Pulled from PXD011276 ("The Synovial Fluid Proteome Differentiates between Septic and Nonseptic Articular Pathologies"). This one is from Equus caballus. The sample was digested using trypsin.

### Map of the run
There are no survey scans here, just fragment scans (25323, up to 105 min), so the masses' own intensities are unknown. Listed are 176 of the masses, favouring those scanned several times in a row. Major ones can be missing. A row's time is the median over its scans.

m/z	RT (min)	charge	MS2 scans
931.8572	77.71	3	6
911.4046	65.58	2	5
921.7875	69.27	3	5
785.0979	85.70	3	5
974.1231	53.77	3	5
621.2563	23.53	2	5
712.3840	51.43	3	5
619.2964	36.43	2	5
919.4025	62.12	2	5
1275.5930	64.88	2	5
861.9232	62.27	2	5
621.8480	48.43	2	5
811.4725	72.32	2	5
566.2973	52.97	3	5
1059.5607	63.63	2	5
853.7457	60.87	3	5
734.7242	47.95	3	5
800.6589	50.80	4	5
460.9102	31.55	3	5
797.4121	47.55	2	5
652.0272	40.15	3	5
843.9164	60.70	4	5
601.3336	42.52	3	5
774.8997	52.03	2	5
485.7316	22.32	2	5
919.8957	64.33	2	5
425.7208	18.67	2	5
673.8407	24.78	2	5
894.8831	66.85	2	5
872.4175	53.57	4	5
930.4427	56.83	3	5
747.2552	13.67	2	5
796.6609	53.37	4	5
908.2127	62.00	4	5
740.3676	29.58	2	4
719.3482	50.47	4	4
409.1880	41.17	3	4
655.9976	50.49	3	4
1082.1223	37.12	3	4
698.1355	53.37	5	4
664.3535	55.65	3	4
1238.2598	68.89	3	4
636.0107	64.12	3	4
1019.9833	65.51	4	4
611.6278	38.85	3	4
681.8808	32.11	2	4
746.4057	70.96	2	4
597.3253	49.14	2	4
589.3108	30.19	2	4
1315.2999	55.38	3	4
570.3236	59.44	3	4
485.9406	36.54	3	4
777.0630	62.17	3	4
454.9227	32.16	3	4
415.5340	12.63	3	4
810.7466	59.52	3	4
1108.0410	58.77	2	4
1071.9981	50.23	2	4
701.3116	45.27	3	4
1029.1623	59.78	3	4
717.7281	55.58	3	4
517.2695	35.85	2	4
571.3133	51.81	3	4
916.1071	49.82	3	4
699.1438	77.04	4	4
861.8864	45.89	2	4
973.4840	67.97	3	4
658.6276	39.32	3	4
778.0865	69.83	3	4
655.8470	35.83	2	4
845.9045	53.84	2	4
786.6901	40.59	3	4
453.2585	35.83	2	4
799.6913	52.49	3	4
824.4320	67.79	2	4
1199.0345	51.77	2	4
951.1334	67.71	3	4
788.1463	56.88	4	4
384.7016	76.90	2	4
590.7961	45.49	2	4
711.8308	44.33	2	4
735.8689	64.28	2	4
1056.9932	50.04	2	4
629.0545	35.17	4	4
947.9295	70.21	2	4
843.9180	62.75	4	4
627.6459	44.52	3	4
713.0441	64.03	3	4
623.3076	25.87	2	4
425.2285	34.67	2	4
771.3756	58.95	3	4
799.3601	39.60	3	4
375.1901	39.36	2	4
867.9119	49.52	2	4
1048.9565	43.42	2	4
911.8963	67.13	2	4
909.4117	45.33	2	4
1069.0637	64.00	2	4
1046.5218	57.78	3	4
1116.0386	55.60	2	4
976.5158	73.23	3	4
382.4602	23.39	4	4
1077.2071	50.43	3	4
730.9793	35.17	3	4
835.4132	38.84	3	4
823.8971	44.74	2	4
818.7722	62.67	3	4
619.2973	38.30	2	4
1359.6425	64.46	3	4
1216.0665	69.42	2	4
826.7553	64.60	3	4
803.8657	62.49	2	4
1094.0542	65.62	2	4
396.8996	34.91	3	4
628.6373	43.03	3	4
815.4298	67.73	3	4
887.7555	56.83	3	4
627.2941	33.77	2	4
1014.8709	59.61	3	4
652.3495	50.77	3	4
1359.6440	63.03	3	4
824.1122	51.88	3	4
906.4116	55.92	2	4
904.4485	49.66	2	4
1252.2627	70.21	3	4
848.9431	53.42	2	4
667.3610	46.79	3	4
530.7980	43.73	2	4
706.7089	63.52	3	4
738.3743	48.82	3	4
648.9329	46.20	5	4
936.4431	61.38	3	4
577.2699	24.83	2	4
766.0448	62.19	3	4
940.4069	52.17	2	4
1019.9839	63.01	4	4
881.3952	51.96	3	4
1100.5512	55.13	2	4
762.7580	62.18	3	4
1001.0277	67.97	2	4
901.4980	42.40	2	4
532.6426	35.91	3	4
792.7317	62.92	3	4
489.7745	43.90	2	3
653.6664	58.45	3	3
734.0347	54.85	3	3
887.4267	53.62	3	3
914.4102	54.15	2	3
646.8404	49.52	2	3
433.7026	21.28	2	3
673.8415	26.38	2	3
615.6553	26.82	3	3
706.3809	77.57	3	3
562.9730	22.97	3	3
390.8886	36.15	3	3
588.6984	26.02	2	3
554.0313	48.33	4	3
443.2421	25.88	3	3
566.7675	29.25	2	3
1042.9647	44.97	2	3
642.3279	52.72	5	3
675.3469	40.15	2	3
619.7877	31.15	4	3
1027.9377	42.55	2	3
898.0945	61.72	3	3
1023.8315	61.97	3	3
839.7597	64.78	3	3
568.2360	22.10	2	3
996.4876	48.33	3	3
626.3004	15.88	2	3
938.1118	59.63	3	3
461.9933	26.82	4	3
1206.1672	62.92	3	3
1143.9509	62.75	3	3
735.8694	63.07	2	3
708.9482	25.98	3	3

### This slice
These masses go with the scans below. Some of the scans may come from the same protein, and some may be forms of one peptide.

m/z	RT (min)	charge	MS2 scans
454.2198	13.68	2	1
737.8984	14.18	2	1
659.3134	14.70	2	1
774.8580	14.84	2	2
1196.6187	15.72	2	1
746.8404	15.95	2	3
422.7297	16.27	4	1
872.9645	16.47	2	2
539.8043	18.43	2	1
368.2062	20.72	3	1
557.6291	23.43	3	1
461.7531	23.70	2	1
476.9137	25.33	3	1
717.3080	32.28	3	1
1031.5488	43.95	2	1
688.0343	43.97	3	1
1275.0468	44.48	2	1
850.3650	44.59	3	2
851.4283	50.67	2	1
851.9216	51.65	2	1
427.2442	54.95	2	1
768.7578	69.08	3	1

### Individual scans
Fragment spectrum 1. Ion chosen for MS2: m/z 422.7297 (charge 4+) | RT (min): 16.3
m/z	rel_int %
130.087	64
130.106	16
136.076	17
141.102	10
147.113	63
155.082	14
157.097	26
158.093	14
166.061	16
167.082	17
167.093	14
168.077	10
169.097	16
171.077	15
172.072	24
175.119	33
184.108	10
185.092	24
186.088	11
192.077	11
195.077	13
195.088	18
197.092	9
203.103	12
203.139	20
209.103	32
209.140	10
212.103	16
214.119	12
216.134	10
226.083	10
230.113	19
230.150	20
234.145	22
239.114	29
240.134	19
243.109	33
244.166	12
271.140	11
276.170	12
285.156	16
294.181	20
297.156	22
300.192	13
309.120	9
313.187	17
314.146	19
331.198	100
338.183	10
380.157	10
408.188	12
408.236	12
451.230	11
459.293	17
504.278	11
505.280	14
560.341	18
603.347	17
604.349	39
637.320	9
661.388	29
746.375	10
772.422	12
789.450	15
Fragment annotation: y1 147.113; y2 234.145; y3 331.198; y4 459.293; y4 2+ 230.150; y5 560.341; y6 661.388; y7 789.450; b2 214.119; b3 271.140; y1-NH3 130.087; y2-H2O 216.134; y3-H2O 313.187; y3-H2O 2+ 157.097; y7-NH3 772.422; b2-NH3 197.092; int NGA 243.109; int QGV 285.156; int NGAA 314.146
Candidates:
1. VNGAATTQGVQTTKPSK	99%

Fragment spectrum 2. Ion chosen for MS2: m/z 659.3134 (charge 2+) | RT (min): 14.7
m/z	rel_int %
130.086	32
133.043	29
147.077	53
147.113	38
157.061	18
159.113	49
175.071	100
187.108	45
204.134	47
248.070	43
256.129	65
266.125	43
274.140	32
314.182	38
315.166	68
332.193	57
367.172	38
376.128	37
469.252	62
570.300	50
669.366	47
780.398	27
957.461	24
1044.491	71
Fragment annotation: y1 147.113; y2 204.134; y3 332.193; y4 469.252; y5 570.300; y6 669.366; y8 957.461; y9 1044.491; b2 175.071; b3 274.140; y1-NH3 130.086; y2-NH3 187.108; y3-H2O 314.182; y3-NH3 315.166; y7-NH3 780.398; b2-H2O 157.061; b3-H2O 256.129; a2 147.077; int SC[Carbamidomethyl] 248.070; int HQ 266.125; int THQ 367.172; int SC[Carbamidomethyl]Q 376.128; C(cam) immonium 133.043
Candidates:
1. SSVSC[Carbamidomethyl]QVTHQGK	99%

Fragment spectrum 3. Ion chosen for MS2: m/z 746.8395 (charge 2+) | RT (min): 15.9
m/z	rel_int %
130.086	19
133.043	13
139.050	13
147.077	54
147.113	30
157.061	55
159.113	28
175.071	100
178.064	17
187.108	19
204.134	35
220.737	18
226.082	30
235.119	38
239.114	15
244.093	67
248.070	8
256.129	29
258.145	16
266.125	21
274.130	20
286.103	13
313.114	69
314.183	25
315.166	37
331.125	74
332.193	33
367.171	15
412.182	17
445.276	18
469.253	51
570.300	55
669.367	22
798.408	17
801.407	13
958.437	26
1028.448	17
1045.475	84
Fragment annotation: -
Candidates: no reliable match

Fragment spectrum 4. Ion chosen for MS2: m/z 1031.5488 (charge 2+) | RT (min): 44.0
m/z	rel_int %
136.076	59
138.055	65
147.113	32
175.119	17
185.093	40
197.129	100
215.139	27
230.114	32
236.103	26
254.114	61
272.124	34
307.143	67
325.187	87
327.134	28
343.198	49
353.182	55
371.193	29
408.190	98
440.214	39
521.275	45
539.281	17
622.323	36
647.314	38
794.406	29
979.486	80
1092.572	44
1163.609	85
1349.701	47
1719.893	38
Fragment annotation: y1 147.113; y2 307.143; y3 408.190; y4 521.275; y5 622.323; y7 794.406; y9 979.486; y10 1092.572; y11 1163.609; y13 1349.701; y17 1719.893; b2 215.139; b3 343.198; b2-H2O 197.129; b3-H2O 325.187; int PS 185.093; int TQ 230.114; int PSS-H2O 254.114; int PSS 272.124; int PSSV 371.193
Candidates:
1. LTQPSSVSVALGQTATITC[Carbamidomethyl]K	99%

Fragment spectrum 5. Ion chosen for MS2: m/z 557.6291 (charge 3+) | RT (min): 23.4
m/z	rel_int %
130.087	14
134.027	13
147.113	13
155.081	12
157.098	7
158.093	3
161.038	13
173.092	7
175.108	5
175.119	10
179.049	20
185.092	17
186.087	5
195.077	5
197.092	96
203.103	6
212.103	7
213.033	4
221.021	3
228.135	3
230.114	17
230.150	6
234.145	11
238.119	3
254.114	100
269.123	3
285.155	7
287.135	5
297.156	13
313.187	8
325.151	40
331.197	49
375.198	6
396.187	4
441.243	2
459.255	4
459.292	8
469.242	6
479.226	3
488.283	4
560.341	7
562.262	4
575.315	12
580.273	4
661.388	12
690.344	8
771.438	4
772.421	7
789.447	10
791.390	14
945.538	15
Compared with scan 1, the neutral mass is about 17.02 Da lighter. The peaks in common include scan 1's y1, y2, y3, y4, y4 2+, y5, y6 and y7. Shifted by that mass: scan 1's b2 to 197.092, b3 to 254.114.
Fragment annotation: y1 147.113; y2 234.145; y3 331.197; y4 459.292; y4 2+ 230.150; y5 560.341; y6 661.388; y7 789.447; y9 945.538; b2 197.092; b3 254.114; b4 325.151; b5 396.187; y1-NH3 130.087; y3-H2O 313.187; y3-H2O 2+ 157.098; y7-H2O 771.438; y7-NH3 772.421; b6-H2O 479.226; b7-H2O 580.273; a4 297.156; int AT-H2O 155.081; int QG-CO 158.093; int AT 173.092; int TT-CO 175.108; int PS 185.092; int QG 186.087; int TT 203.103; int TQ-H2O 212.103; int VQ 228.135; int TQ 230.114; int TQG-H2O 269.123; int QGV 285.155; int TQG 287.135; int QTTK 459.255
Candidates:
1. VN[Ammonia-loss]GAATTQGVQTTKPSK	75%
2. another sequence or form	25%

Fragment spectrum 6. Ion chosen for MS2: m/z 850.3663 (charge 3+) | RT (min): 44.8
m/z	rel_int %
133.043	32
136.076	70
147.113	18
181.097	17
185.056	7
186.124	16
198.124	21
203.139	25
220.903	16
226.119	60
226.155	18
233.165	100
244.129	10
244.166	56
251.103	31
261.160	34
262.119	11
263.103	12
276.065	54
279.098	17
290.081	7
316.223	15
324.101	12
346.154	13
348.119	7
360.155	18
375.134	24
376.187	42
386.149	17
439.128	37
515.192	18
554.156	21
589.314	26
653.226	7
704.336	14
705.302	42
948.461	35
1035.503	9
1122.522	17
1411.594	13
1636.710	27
Fragment annotation: y1 147.113; y2 244.166; y5 589.314; y6 704.336; y8 948.461; y9 1035.503; y10 1122.522; y12 1411.594; y14 1636.710; b2 261.160; b3 376.187; y2-H2O 226.155; a2 233.165; int GK 186.124; int PQ-CO 198.124; int PQ 226.119; int DY-CO 251.103; int FD 263.103; int C[Carbamidomethyl]D 276.065; int DY 279.098; int C[Carbamidomethyl]E 290.081; int YC[Carbamidomethyl] 324.101; int C[Carbamidomethyl]GK 346.154; int PFD 360.155; int C[Carbamidomethyl]DV 375.134; int PQC[Carbamidomethyl] 386.149; int DYC[Carbamidomethyl] 439.128; int PQC[Carbamidomethyl]E 515.192; int DYC[Carbamidomethyl]D 554.156; int PFDC[Carbamidomethyl]GK 705.302; C(cam) immonium 133.043; Y immonium 136.076
Candidates:
1. LFDYC[Carbamidomethyl]DVPQC[Carbamidomethyl]ESSPFDC[Carbamidomethyl]GKPK	99%

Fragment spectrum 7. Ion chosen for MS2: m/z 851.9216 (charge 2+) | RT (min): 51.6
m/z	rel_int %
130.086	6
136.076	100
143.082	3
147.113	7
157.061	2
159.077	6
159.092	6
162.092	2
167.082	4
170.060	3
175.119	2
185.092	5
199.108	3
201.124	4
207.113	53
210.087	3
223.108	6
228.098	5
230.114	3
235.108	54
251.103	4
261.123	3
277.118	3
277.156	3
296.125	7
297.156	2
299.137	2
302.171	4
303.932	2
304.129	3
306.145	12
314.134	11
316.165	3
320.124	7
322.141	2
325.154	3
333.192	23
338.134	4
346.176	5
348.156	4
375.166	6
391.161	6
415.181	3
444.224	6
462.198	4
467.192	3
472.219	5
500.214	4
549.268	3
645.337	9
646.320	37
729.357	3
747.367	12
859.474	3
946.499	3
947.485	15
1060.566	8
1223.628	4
Fragment annotation: y1 147.113; y2 333.192; y4 549.268; y5 646.320; y6 747.367; y8 947.485; y9 1060.566; y10 1223.628; b2 235.108; b3 306.145; y1-NH3 130.086; y2-NH3 316.165; y3-H2O 444.224; y6-H2O 729.357; b4-H2O 375.166; b5-H2O 462.198; a2 207.113; int AA 143.082; int AS 159.077; int PS-H2O 167.082; int PS 185.092; int TP 199.108; int LS 201.124; int SY-CO 223.108; int AAS 230.114; int SY 251.103; int YL 277.156; int PSQ[Deamidated]-H2O 296.125; int SLT 302.171; int PSQ[Deamidated] 314.134; int SSY-H2O 320.124; int SSY 338.134; int TPSQ[Deamidated] 415.181; int PSQ[Deamidated]W 500.214; Y immonium 136.076; W immonium 159.092
Candidates:
1. YAASSYLSLTPSQ[Deamidated]WK	95%

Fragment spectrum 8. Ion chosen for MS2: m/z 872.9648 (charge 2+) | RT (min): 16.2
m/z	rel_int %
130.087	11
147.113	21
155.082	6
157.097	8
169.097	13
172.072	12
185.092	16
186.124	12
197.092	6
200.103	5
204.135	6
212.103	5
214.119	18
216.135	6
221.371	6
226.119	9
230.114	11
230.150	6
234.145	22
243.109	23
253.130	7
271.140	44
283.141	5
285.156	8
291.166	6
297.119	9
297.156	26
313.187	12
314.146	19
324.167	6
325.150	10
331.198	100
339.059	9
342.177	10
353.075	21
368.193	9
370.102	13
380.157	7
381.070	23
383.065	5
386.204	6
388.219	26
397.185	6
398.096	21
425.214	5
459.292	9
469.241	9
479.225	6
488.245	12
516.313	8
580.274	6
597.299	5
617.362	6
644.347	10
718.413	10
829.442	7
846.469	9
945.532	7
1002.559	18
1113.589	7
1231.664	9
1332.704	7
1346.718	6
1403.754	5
Compared with scan 1, the neutral mass is about 57.03 Da heavier. Shared peaks include scan 1's b2, b3, y1, y2 and y3. Moved by the same mass: that scan's y4 to 516.313, y5 to 617.362, y6 to 718.413, y7 to 846.469.
Fragment annotation: y1 147.113; y2 234.145; y3 331.198; y4 516.313; y5 617.362; y6 718.413; y7 846.469; y8 945.532; y9 1002.559; y11 1231.664; y12 1332.704; y13 1403.754; b2 214.119; b3 271.140; b4 342.177; y1-NH3 130.087; y2-H2O 216.135; y3-H2O 313.187; y7-NH3 829.442; y10-NH3 1113.589; b2-NH3 197.092; b3-H2O 253.130; b4-H2O 324.167; b4-NH3 325.150; b7-H2O 597.299; a2 186.124; int GV 157.097; int NG 172.072; int PS 185.092; int GAA 200.103; int TQ-H2O 212.103; int TQ 230.114; int NGA 243.109; int QGV 285.156; int NGAA 314.146; int TQGV 386.204; int TTK[Carbamidomethyl] 388.219
Candidates:
1. VNGAATTQGVQTTK[Carbamidomethyl]PSK	70%
2. another sequence or form	30%

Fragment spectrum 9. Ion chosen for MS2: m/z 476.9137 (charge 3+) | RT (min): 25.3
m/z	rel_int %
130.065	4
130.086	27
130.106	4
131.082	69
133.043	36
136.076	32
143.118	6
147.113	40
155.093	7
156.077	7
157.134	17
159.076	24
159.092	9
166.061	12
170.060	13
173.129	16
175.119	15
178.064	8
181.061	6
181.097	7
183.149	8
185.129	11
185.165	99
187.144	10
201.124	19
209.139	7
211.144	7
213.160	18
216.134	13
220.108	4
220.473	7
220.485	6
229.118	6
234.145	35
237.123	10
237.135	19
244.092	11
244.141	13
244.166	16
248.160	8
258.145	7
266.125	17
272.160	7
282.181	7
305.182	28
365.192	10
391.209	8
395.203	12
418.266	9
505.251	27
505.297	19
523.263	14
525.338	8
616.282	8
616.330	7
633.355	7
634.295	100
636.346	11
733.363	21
Fragment annotation: y1 147.113; y2 234.145; y3 305.182; y4 418.266; y5 505.297; y6 633.355; b2 159.076; b3 258.145; b4 395.203; b5 523.263; b6 636.346; y1-NH3 130.086; y2-H2O 216.134; y4-NH3 2+ 201.124; y6-NH3 616.330; b5-H2O 505.251; a2 131.082; int SLA 272.160; int VHQ 365.192; C(cam) immonium 133.043
Candidates:
1. SAVHQLC[Carbamidomethyl]QSLASK	99%

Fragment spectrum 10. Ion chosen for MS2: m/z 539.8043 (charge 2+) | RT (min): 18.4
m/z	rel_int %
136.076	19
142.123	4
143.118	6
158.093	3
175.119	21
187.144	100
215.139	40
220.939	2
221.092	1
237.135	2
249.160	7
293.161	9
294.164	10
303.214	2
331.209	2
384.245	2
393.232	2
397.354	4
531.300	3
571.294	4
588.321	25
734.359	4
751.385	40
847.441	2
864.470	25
Fragment annotation: y1 175.119; y2 303.214; y4 531.300; y5 588.321; y6 751.385; y7 864.470; b2 215.139; y1-NH3 158.093; y5-NH3 571.294; y6-NH3 734.359; y7-NH3 847.441; a2 187.144; int YG 221.092; Y immonium 136.076
Candidates:
1. TLIYGNNKR	99%

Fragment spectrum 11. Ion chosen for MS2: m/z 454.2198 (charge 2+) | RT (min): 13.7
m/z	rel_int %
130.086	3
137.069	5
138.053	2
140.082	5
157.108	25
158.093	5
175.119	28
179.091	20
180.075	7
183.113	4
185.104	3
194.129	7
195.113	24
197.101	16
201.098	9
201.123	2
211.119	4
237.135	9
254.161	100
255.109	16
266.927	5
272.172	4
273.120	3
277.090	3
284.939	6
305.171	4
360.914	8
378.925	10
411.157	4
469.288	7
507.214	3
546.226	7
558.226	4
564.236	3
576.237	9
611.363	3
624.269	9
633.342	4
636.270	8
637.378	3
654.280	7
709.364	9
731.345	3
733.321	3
Fragment annotation: -
Candidates: none found

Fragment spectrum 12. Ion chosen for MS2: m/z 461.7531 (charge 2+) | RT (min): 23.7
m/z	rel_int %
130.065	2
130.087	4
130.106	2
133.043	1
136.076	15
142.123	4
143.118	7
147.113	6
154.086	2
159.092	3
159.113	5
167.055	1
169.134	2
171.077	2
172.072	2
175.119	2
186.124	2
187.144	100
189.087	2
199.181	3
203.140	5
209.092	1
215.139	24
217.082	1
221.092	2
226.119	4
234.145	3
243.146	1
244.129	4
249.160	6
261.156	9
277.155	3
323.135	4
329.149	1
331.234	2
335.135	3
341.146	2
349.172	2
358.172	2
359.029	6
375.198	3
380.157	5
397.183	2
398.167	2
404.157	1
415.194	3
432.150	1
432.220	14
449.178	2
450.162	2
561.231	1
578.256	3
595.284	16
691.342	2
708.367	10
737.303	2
Compared with scan 10, the neutral mass is about 156.10 Da lighter. Recurring here: scan 10's b2. Shifted by that mass: that scan's y2 to 147.113 (y1 here), y4 to 375.198 (y3 here), y5 to 432.220 (y4 here), y6 to 595.284 (y5 here), y7 to 708.367 (y6 here).
Fragment annotation: y1 147.113; y2 261.156; y3 375.198; y4 432.220; y5 595.284; y6 708.367; b2 215.139; y1-NH3 130.087; y2-H2O 243.146; y2-NH3 244.129; y3-NH3 358.172; y4-NH3 415.194; y5-NH3 578.256; y6-NH3 691.342; a2 187.144; int GN 172.072; int YG 221.092; int IY-CO 249.160; int IY 277.155; int YGN 335.135; int YGNN 449.178; Y immonium 136.076
Candidates:
1. TLIYGNNK	99%

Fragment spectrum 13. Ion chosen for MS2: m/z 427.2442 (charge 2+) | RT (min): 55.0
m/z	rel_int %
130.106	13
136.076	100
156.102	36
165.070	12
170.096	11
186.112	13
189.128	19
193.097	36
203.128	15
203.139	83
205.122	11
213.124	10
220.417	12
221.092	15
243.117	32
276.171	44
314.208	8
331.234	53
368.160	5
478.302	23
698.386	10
Fragment annotation: -
Candidates: none found

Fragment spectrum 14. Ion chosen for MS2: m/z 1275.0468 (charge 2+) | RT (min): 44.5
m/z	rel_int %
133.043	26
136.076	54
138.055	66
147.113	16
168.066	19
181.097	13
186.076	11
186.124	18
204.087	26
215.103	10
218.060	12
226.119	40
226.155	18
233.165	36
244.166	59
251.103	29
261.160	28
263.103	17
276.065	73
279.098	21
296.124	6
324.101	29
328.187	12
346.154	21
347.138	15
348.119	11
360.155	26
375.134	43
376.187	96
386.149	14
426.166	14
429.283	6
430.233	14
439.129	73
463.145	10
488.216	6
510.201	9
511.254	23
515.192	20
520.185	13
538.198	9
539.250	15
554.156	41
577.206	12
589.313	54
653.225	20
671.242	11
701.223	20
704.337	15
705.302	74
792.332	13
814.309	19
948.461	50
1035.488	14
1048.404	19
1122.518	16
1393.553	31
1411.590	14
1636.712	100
Same neutral mass as scan 6, in a different charge state and at about the same time. The peaks in common include that scan's y2, y5, y6, y8, y9, y10, y12 and y14.
Fragment annotation: y1 147.113; y2 244.166; y4 429.283; y5 589.313; y6 704.337; y8 948.461; y9 1035.488; y10 1122.518; y12 1411.590; y14 1636.712; b2 261.160; b3 376.187; b4 539.250; b6 814.309; y2-H2O 226.155; a2 233.165; a4 511.254; int C[Carbamidomethyl]GK 346.154; int PFD 360.155; int C[Carbamidomethyl]DV 375.134; int PQC[Carbamidomethyl] 386.149; int FDY 426.166; int DYC[Carbamidomethyl] 439.129; int PQC[Carbamidomethyl]E 515.192; int PFDC[Carbamidomethyl] 520.185; int YC[Carbamidomethyl]DV 538.198; int DYC[Carbamidomethyl]D 554.156; int PFDC[Carbamidomethyl]G 577.206; int PFDC[Carbamidomethyl]GK 705.302; C(cam) immonium 133.043; Y immonium 136.076
Candidates:
1. LFDYC[Carbamidomethyl]DVPQC[Carbamidomethyl]ESSPFDC[Carbamidomethyl]GKPK	99%

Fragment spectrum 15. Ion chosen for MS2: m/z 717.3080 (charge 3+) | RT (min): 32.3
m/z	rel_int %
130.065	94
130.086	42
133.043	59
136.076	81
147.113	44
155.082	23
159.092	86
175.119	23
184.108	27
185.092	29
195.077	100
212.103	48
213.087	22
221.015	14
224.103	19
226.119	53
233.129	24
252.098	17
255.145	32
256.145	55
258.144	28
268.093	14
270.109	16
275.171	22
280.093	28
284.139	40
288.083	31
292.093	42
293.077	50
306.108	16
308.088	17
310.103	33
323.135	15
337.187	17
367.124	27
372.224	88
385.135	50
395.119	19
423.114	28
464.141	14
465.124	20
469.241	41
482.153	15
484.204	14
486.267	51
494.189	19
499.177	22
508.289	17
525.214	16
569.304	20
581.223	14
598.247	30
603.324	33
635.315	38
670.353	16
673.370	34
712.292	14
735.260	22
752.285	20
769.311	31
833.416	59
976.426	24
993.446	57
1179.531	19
Fragment annotation: -
Candidates: none found

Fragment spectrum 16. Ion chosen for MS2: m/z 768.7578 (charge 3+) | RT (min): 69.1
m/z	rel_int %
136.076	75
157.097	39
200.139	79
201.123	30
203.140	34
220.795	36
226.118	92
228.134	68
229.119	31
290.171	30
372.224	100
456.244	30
Fragment annotation: y3 372.224; b2 228.134; b4 456.244; a2 200.139; int LS 201.123; int PQ 226.118; int LD 229.119; Y immonium 136.076
Candidates:
1. NLLDLLSPQPSPGPLNYIPQK	60%
2. another sequence or form	40%

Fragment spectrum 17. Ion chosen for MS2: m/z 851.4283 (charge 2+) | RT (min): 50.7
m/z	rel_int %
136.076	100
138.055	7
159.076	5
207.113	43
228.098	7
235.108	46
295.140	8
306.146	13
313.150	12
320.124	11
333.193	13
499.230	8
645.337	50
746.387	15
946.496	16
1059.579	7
Against scan 7, this peptide measures about 0.99 Da lighter. The peaks in common include that scan's b2, b3 and y2. Shifted by that mass: scan 7's y5 to 645.337, y6 to 746.387, y8 to 946.496, y9 to 1059.579.
Fragment annotation: y2 333.193; y5 645.337; y6 746.387; y8 946.496; y9 1059.579; b2 235.108; b3 306.146; a2 207.113; int AS 159.076; int PSQ-H2O 295.140; int PSQ 313.150; int PSQW 499.230; Y immonium 136.076
Candidates:
1. YAASSYLSLTPSQWK	99%

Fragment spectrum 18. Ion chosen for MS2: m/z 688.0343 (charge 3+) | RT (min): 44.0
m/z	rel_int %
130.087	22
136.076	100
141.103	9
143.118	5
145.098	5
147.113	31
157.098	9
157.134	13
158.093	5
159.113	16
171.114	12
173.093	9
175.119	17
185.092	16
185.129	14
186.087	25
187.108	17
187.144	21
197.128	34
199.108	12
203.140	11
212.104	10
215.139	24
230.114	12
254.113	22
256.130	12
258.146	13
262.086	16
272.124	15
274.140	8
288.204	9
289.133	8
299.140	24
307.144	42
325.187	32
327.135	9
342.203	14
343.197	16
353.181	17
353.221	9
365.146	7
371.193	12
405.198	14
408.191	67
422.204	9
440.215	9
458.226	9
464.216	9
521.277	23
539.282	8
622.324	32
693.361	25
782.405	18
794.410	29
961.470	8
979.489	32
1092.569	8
Same neutral mass as scan 4, at another charge and at about the same time. The peaks in common include that scan's y1, y2, y3, y4, y5, y7, y9 and y10.
Fragment annotation: y1 147.113; y2 307.144; y3 408.191; y4 521.277; y5 622.324; y6 693.361; y7 794.410; y9 979.489; y10 1092.569; b2 215.139; b3 343.197; y1-NH3 130.087; y2-H2O 289.133; y9-H2O 961.470; b2-H2O 197.128; b3-H2O 325.187; b8-H2O 782.405; a2 187.144; int VA-CO 143.118; int TA-CO 145.098; int PS-CO 157.098; int AL-CO 157.134; int GQ-CO 158.093; int SV-CO 159.113; int VA 171.114; int TA 173.093; int PS 185.092; int AL 185.129; int GQ 186.087; int SV 187.108; int TQ-H2O 212.104; int TQ 230.114; int PSS-H2O 254.113; int SSV-H2O 256.130; int SVA 258.146; int TC[Carbamidomethyl] 262.086; int PSS 272.124; int SSV 274.140; int PSSV 371.193; int PSSVS 458.226
Candidates:
1. LTQPSSVSVALGQTATITC[Carbamidomethyl]K	99%

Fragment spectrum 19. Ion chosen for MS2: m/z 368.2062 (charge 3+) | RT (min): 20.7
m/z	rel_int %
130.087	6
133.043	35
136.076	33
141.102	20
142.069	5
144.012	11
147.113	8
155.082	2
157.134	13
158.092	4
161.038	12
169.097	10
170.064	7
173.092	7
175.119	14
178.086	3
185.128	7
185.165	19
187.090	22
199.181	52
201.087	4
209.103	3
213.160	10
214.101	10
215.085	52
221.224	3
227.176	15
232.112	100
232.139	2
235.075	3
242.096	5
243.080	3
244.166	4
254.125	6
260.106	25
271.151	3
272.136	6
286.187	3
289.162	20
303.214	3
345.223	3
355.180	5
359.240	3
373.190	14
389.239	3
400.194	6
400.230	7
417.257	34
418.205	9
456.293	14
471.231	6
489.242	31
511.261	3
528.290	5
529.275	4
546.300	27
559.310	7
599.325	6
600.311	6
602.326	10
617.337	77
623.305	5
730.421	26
Fragment annotation: y1 147.113; y2 303.214; y3 417.257; y4 546.300; y5 617.337; y6 730.421; b2 260.106; b3 373.190; y1-NH3 130.087; y2-NH3 286.187; y3-NH3 400.230; y4-H2O 528.290; y4-NH3 529.275; y5-H2O 599.325; y5-NH3 600.311; b2-H2O 242.096; b3-H2O 355.180; a1 133.043; a2 232.112; int LA-CO 157.134; int AE-CO 173.092; int LA 185.128; int VL-CO 185.165; int LL-CO 199.181; int AE 201.087; int VL 213.160; int LL 227.176; int NR 271.151; int ENR 400.194; int AENR 471.231
Candidates:
1. C[Carbamidomethyl]VLLAENRK	99%

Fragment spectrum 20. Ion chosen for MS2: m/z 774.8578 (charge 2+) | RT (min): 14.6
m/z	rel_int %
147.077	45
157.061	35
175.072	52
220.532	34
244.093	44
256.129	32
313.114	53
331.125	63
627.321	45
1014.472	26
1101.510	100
Fragment annotation: y5 627.321; y8 1014.472; y9 1101.510; b2 175.072; b2-H2O 157.061; b3-H2O 244.093; b4-H2O 331.125; a2 147.077
Candidates:
1. SSSSVSC[Carbamidomethyl]QVTH[Carbamidomethyl]QGK	35%
2. another sequence or form	65%

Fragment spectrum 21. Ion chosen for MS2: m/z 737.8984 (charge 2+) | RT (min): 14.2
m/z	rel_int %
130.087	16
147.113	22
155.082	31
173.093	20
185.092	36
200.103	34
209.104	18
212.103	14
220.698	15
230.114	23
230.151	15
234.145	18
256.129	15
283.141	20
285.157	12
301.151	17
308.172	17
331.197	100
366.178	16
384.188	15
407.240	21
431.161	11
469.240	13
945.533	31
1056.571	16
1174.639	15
Against scan 1, the neutral mass is about 213.11 Da lighter. The peaks in common include that scan's y1, y2 and y3.
Fragment annotation: y1 147.113; y2 234.145; y3 331.197; y9 945.533; y11 1174.639; b3 200.103; b4 301.151; y1-NH3 130.087; y10-NH3 1056.571; b4-H2O 283.141; b5-H2O 384.188; int AT-H2O 155.082; int AT 173.093; int PS 185.092; int TQ-H2O 212.103; int TQ 230.114; int TK 230.151; int QGV 285.157
Candidates:
1. GAATTQGVQTTKPSK	90%

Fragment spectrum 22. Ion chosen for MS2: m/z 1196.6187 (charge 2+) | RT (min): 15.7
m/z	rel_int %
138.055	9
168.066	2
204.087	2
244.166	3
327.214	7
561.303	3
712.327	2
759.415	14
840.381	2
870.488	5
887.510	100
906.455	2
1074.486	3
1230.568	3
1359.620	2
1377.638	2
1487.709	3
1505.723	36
Fragment annotation: -
Candidates: no reliable match

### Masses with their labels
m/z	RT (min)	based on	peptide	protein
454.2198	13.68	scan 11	no label	-
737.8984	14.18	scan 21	GAATTQGVQTTKPSK	IGL
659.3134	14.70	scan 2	SSVSC[Carbamidomethyl]QVTHQGK	IGL
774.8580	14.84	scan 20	SSSSVSC[Carbamidomethyl]QVTH[Carbamidomethyl]QGK (only a guess)	IGL, if the peptide is right
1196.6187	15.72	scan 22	no label	-
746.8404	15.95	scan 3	no label	-
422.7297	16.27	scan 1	VNGAATTQGVQTTKPSK	IGL
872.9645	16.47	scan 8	VNGAATTQGVQTTK[Carbamidomethyl]PSK (uncertain)	IGL, if the peptide is right
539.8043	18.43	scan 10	TLIYGNNKR	IGL
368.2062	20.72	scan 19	C[Carbamidomethyl]VLLAENRK	PLG
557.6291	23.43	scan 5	VN[Ammonia-loss]GAATTQGVQTTKPSK (uncertain)	IGL, if the peptide is right
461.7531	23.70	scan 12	TLIYGNNK	IGL
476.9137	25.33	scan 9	SAVHQLC[Carbamidomethyl]QSLASK	QDPR
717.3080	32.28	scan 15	no label	-
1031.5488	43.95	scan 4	LTQPSSVSVALGQTATITC[Carbamidomethyl]K	a variant or close relative of IGL
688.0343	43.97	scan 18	LTQPSSVSVALGQTATITC[Carbamidomethyl]K	a variant or close relative of IGL
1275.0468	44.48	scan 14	LFDYC[Carbamidomethyl]DVPQC[Carbamidomethyl]ESSPFDC[Carbamidomethyl]GKPK	PLG
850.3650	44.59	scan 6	LFDYC[Carbamidomethyl]DVPQC[Carbamidomethyl]ESSPFDC[Carbamidomethyl]GKPK	PLG
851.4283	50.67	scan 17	YAASSYLSLTPSQWK	IGL
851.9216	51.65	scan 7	YAASSYLSLTPSQ[Deamidated]WK	IGL
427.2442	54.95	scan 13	no label	-
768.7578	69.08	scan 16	NLLDLLSPQPSPGPLNYIPQK (uncertain)	GGA2, if the peptide is right

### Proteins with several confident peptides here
- Scans 1, 2, 4, 7, 10, 12, 17, 18 and 21: 7 peptides of Immmunoglobulin lambda light chain variable region (IGL, A0A0A1E981) or of its close relatives. Scans 5, 8 and 20 may belong here too.
- Scans 6, 14 and 19: 2 peptides of Plasminogen (PLG, A0A9L0SQ87). These scans cover residues 140-148 and 619-639 of its 878 residues.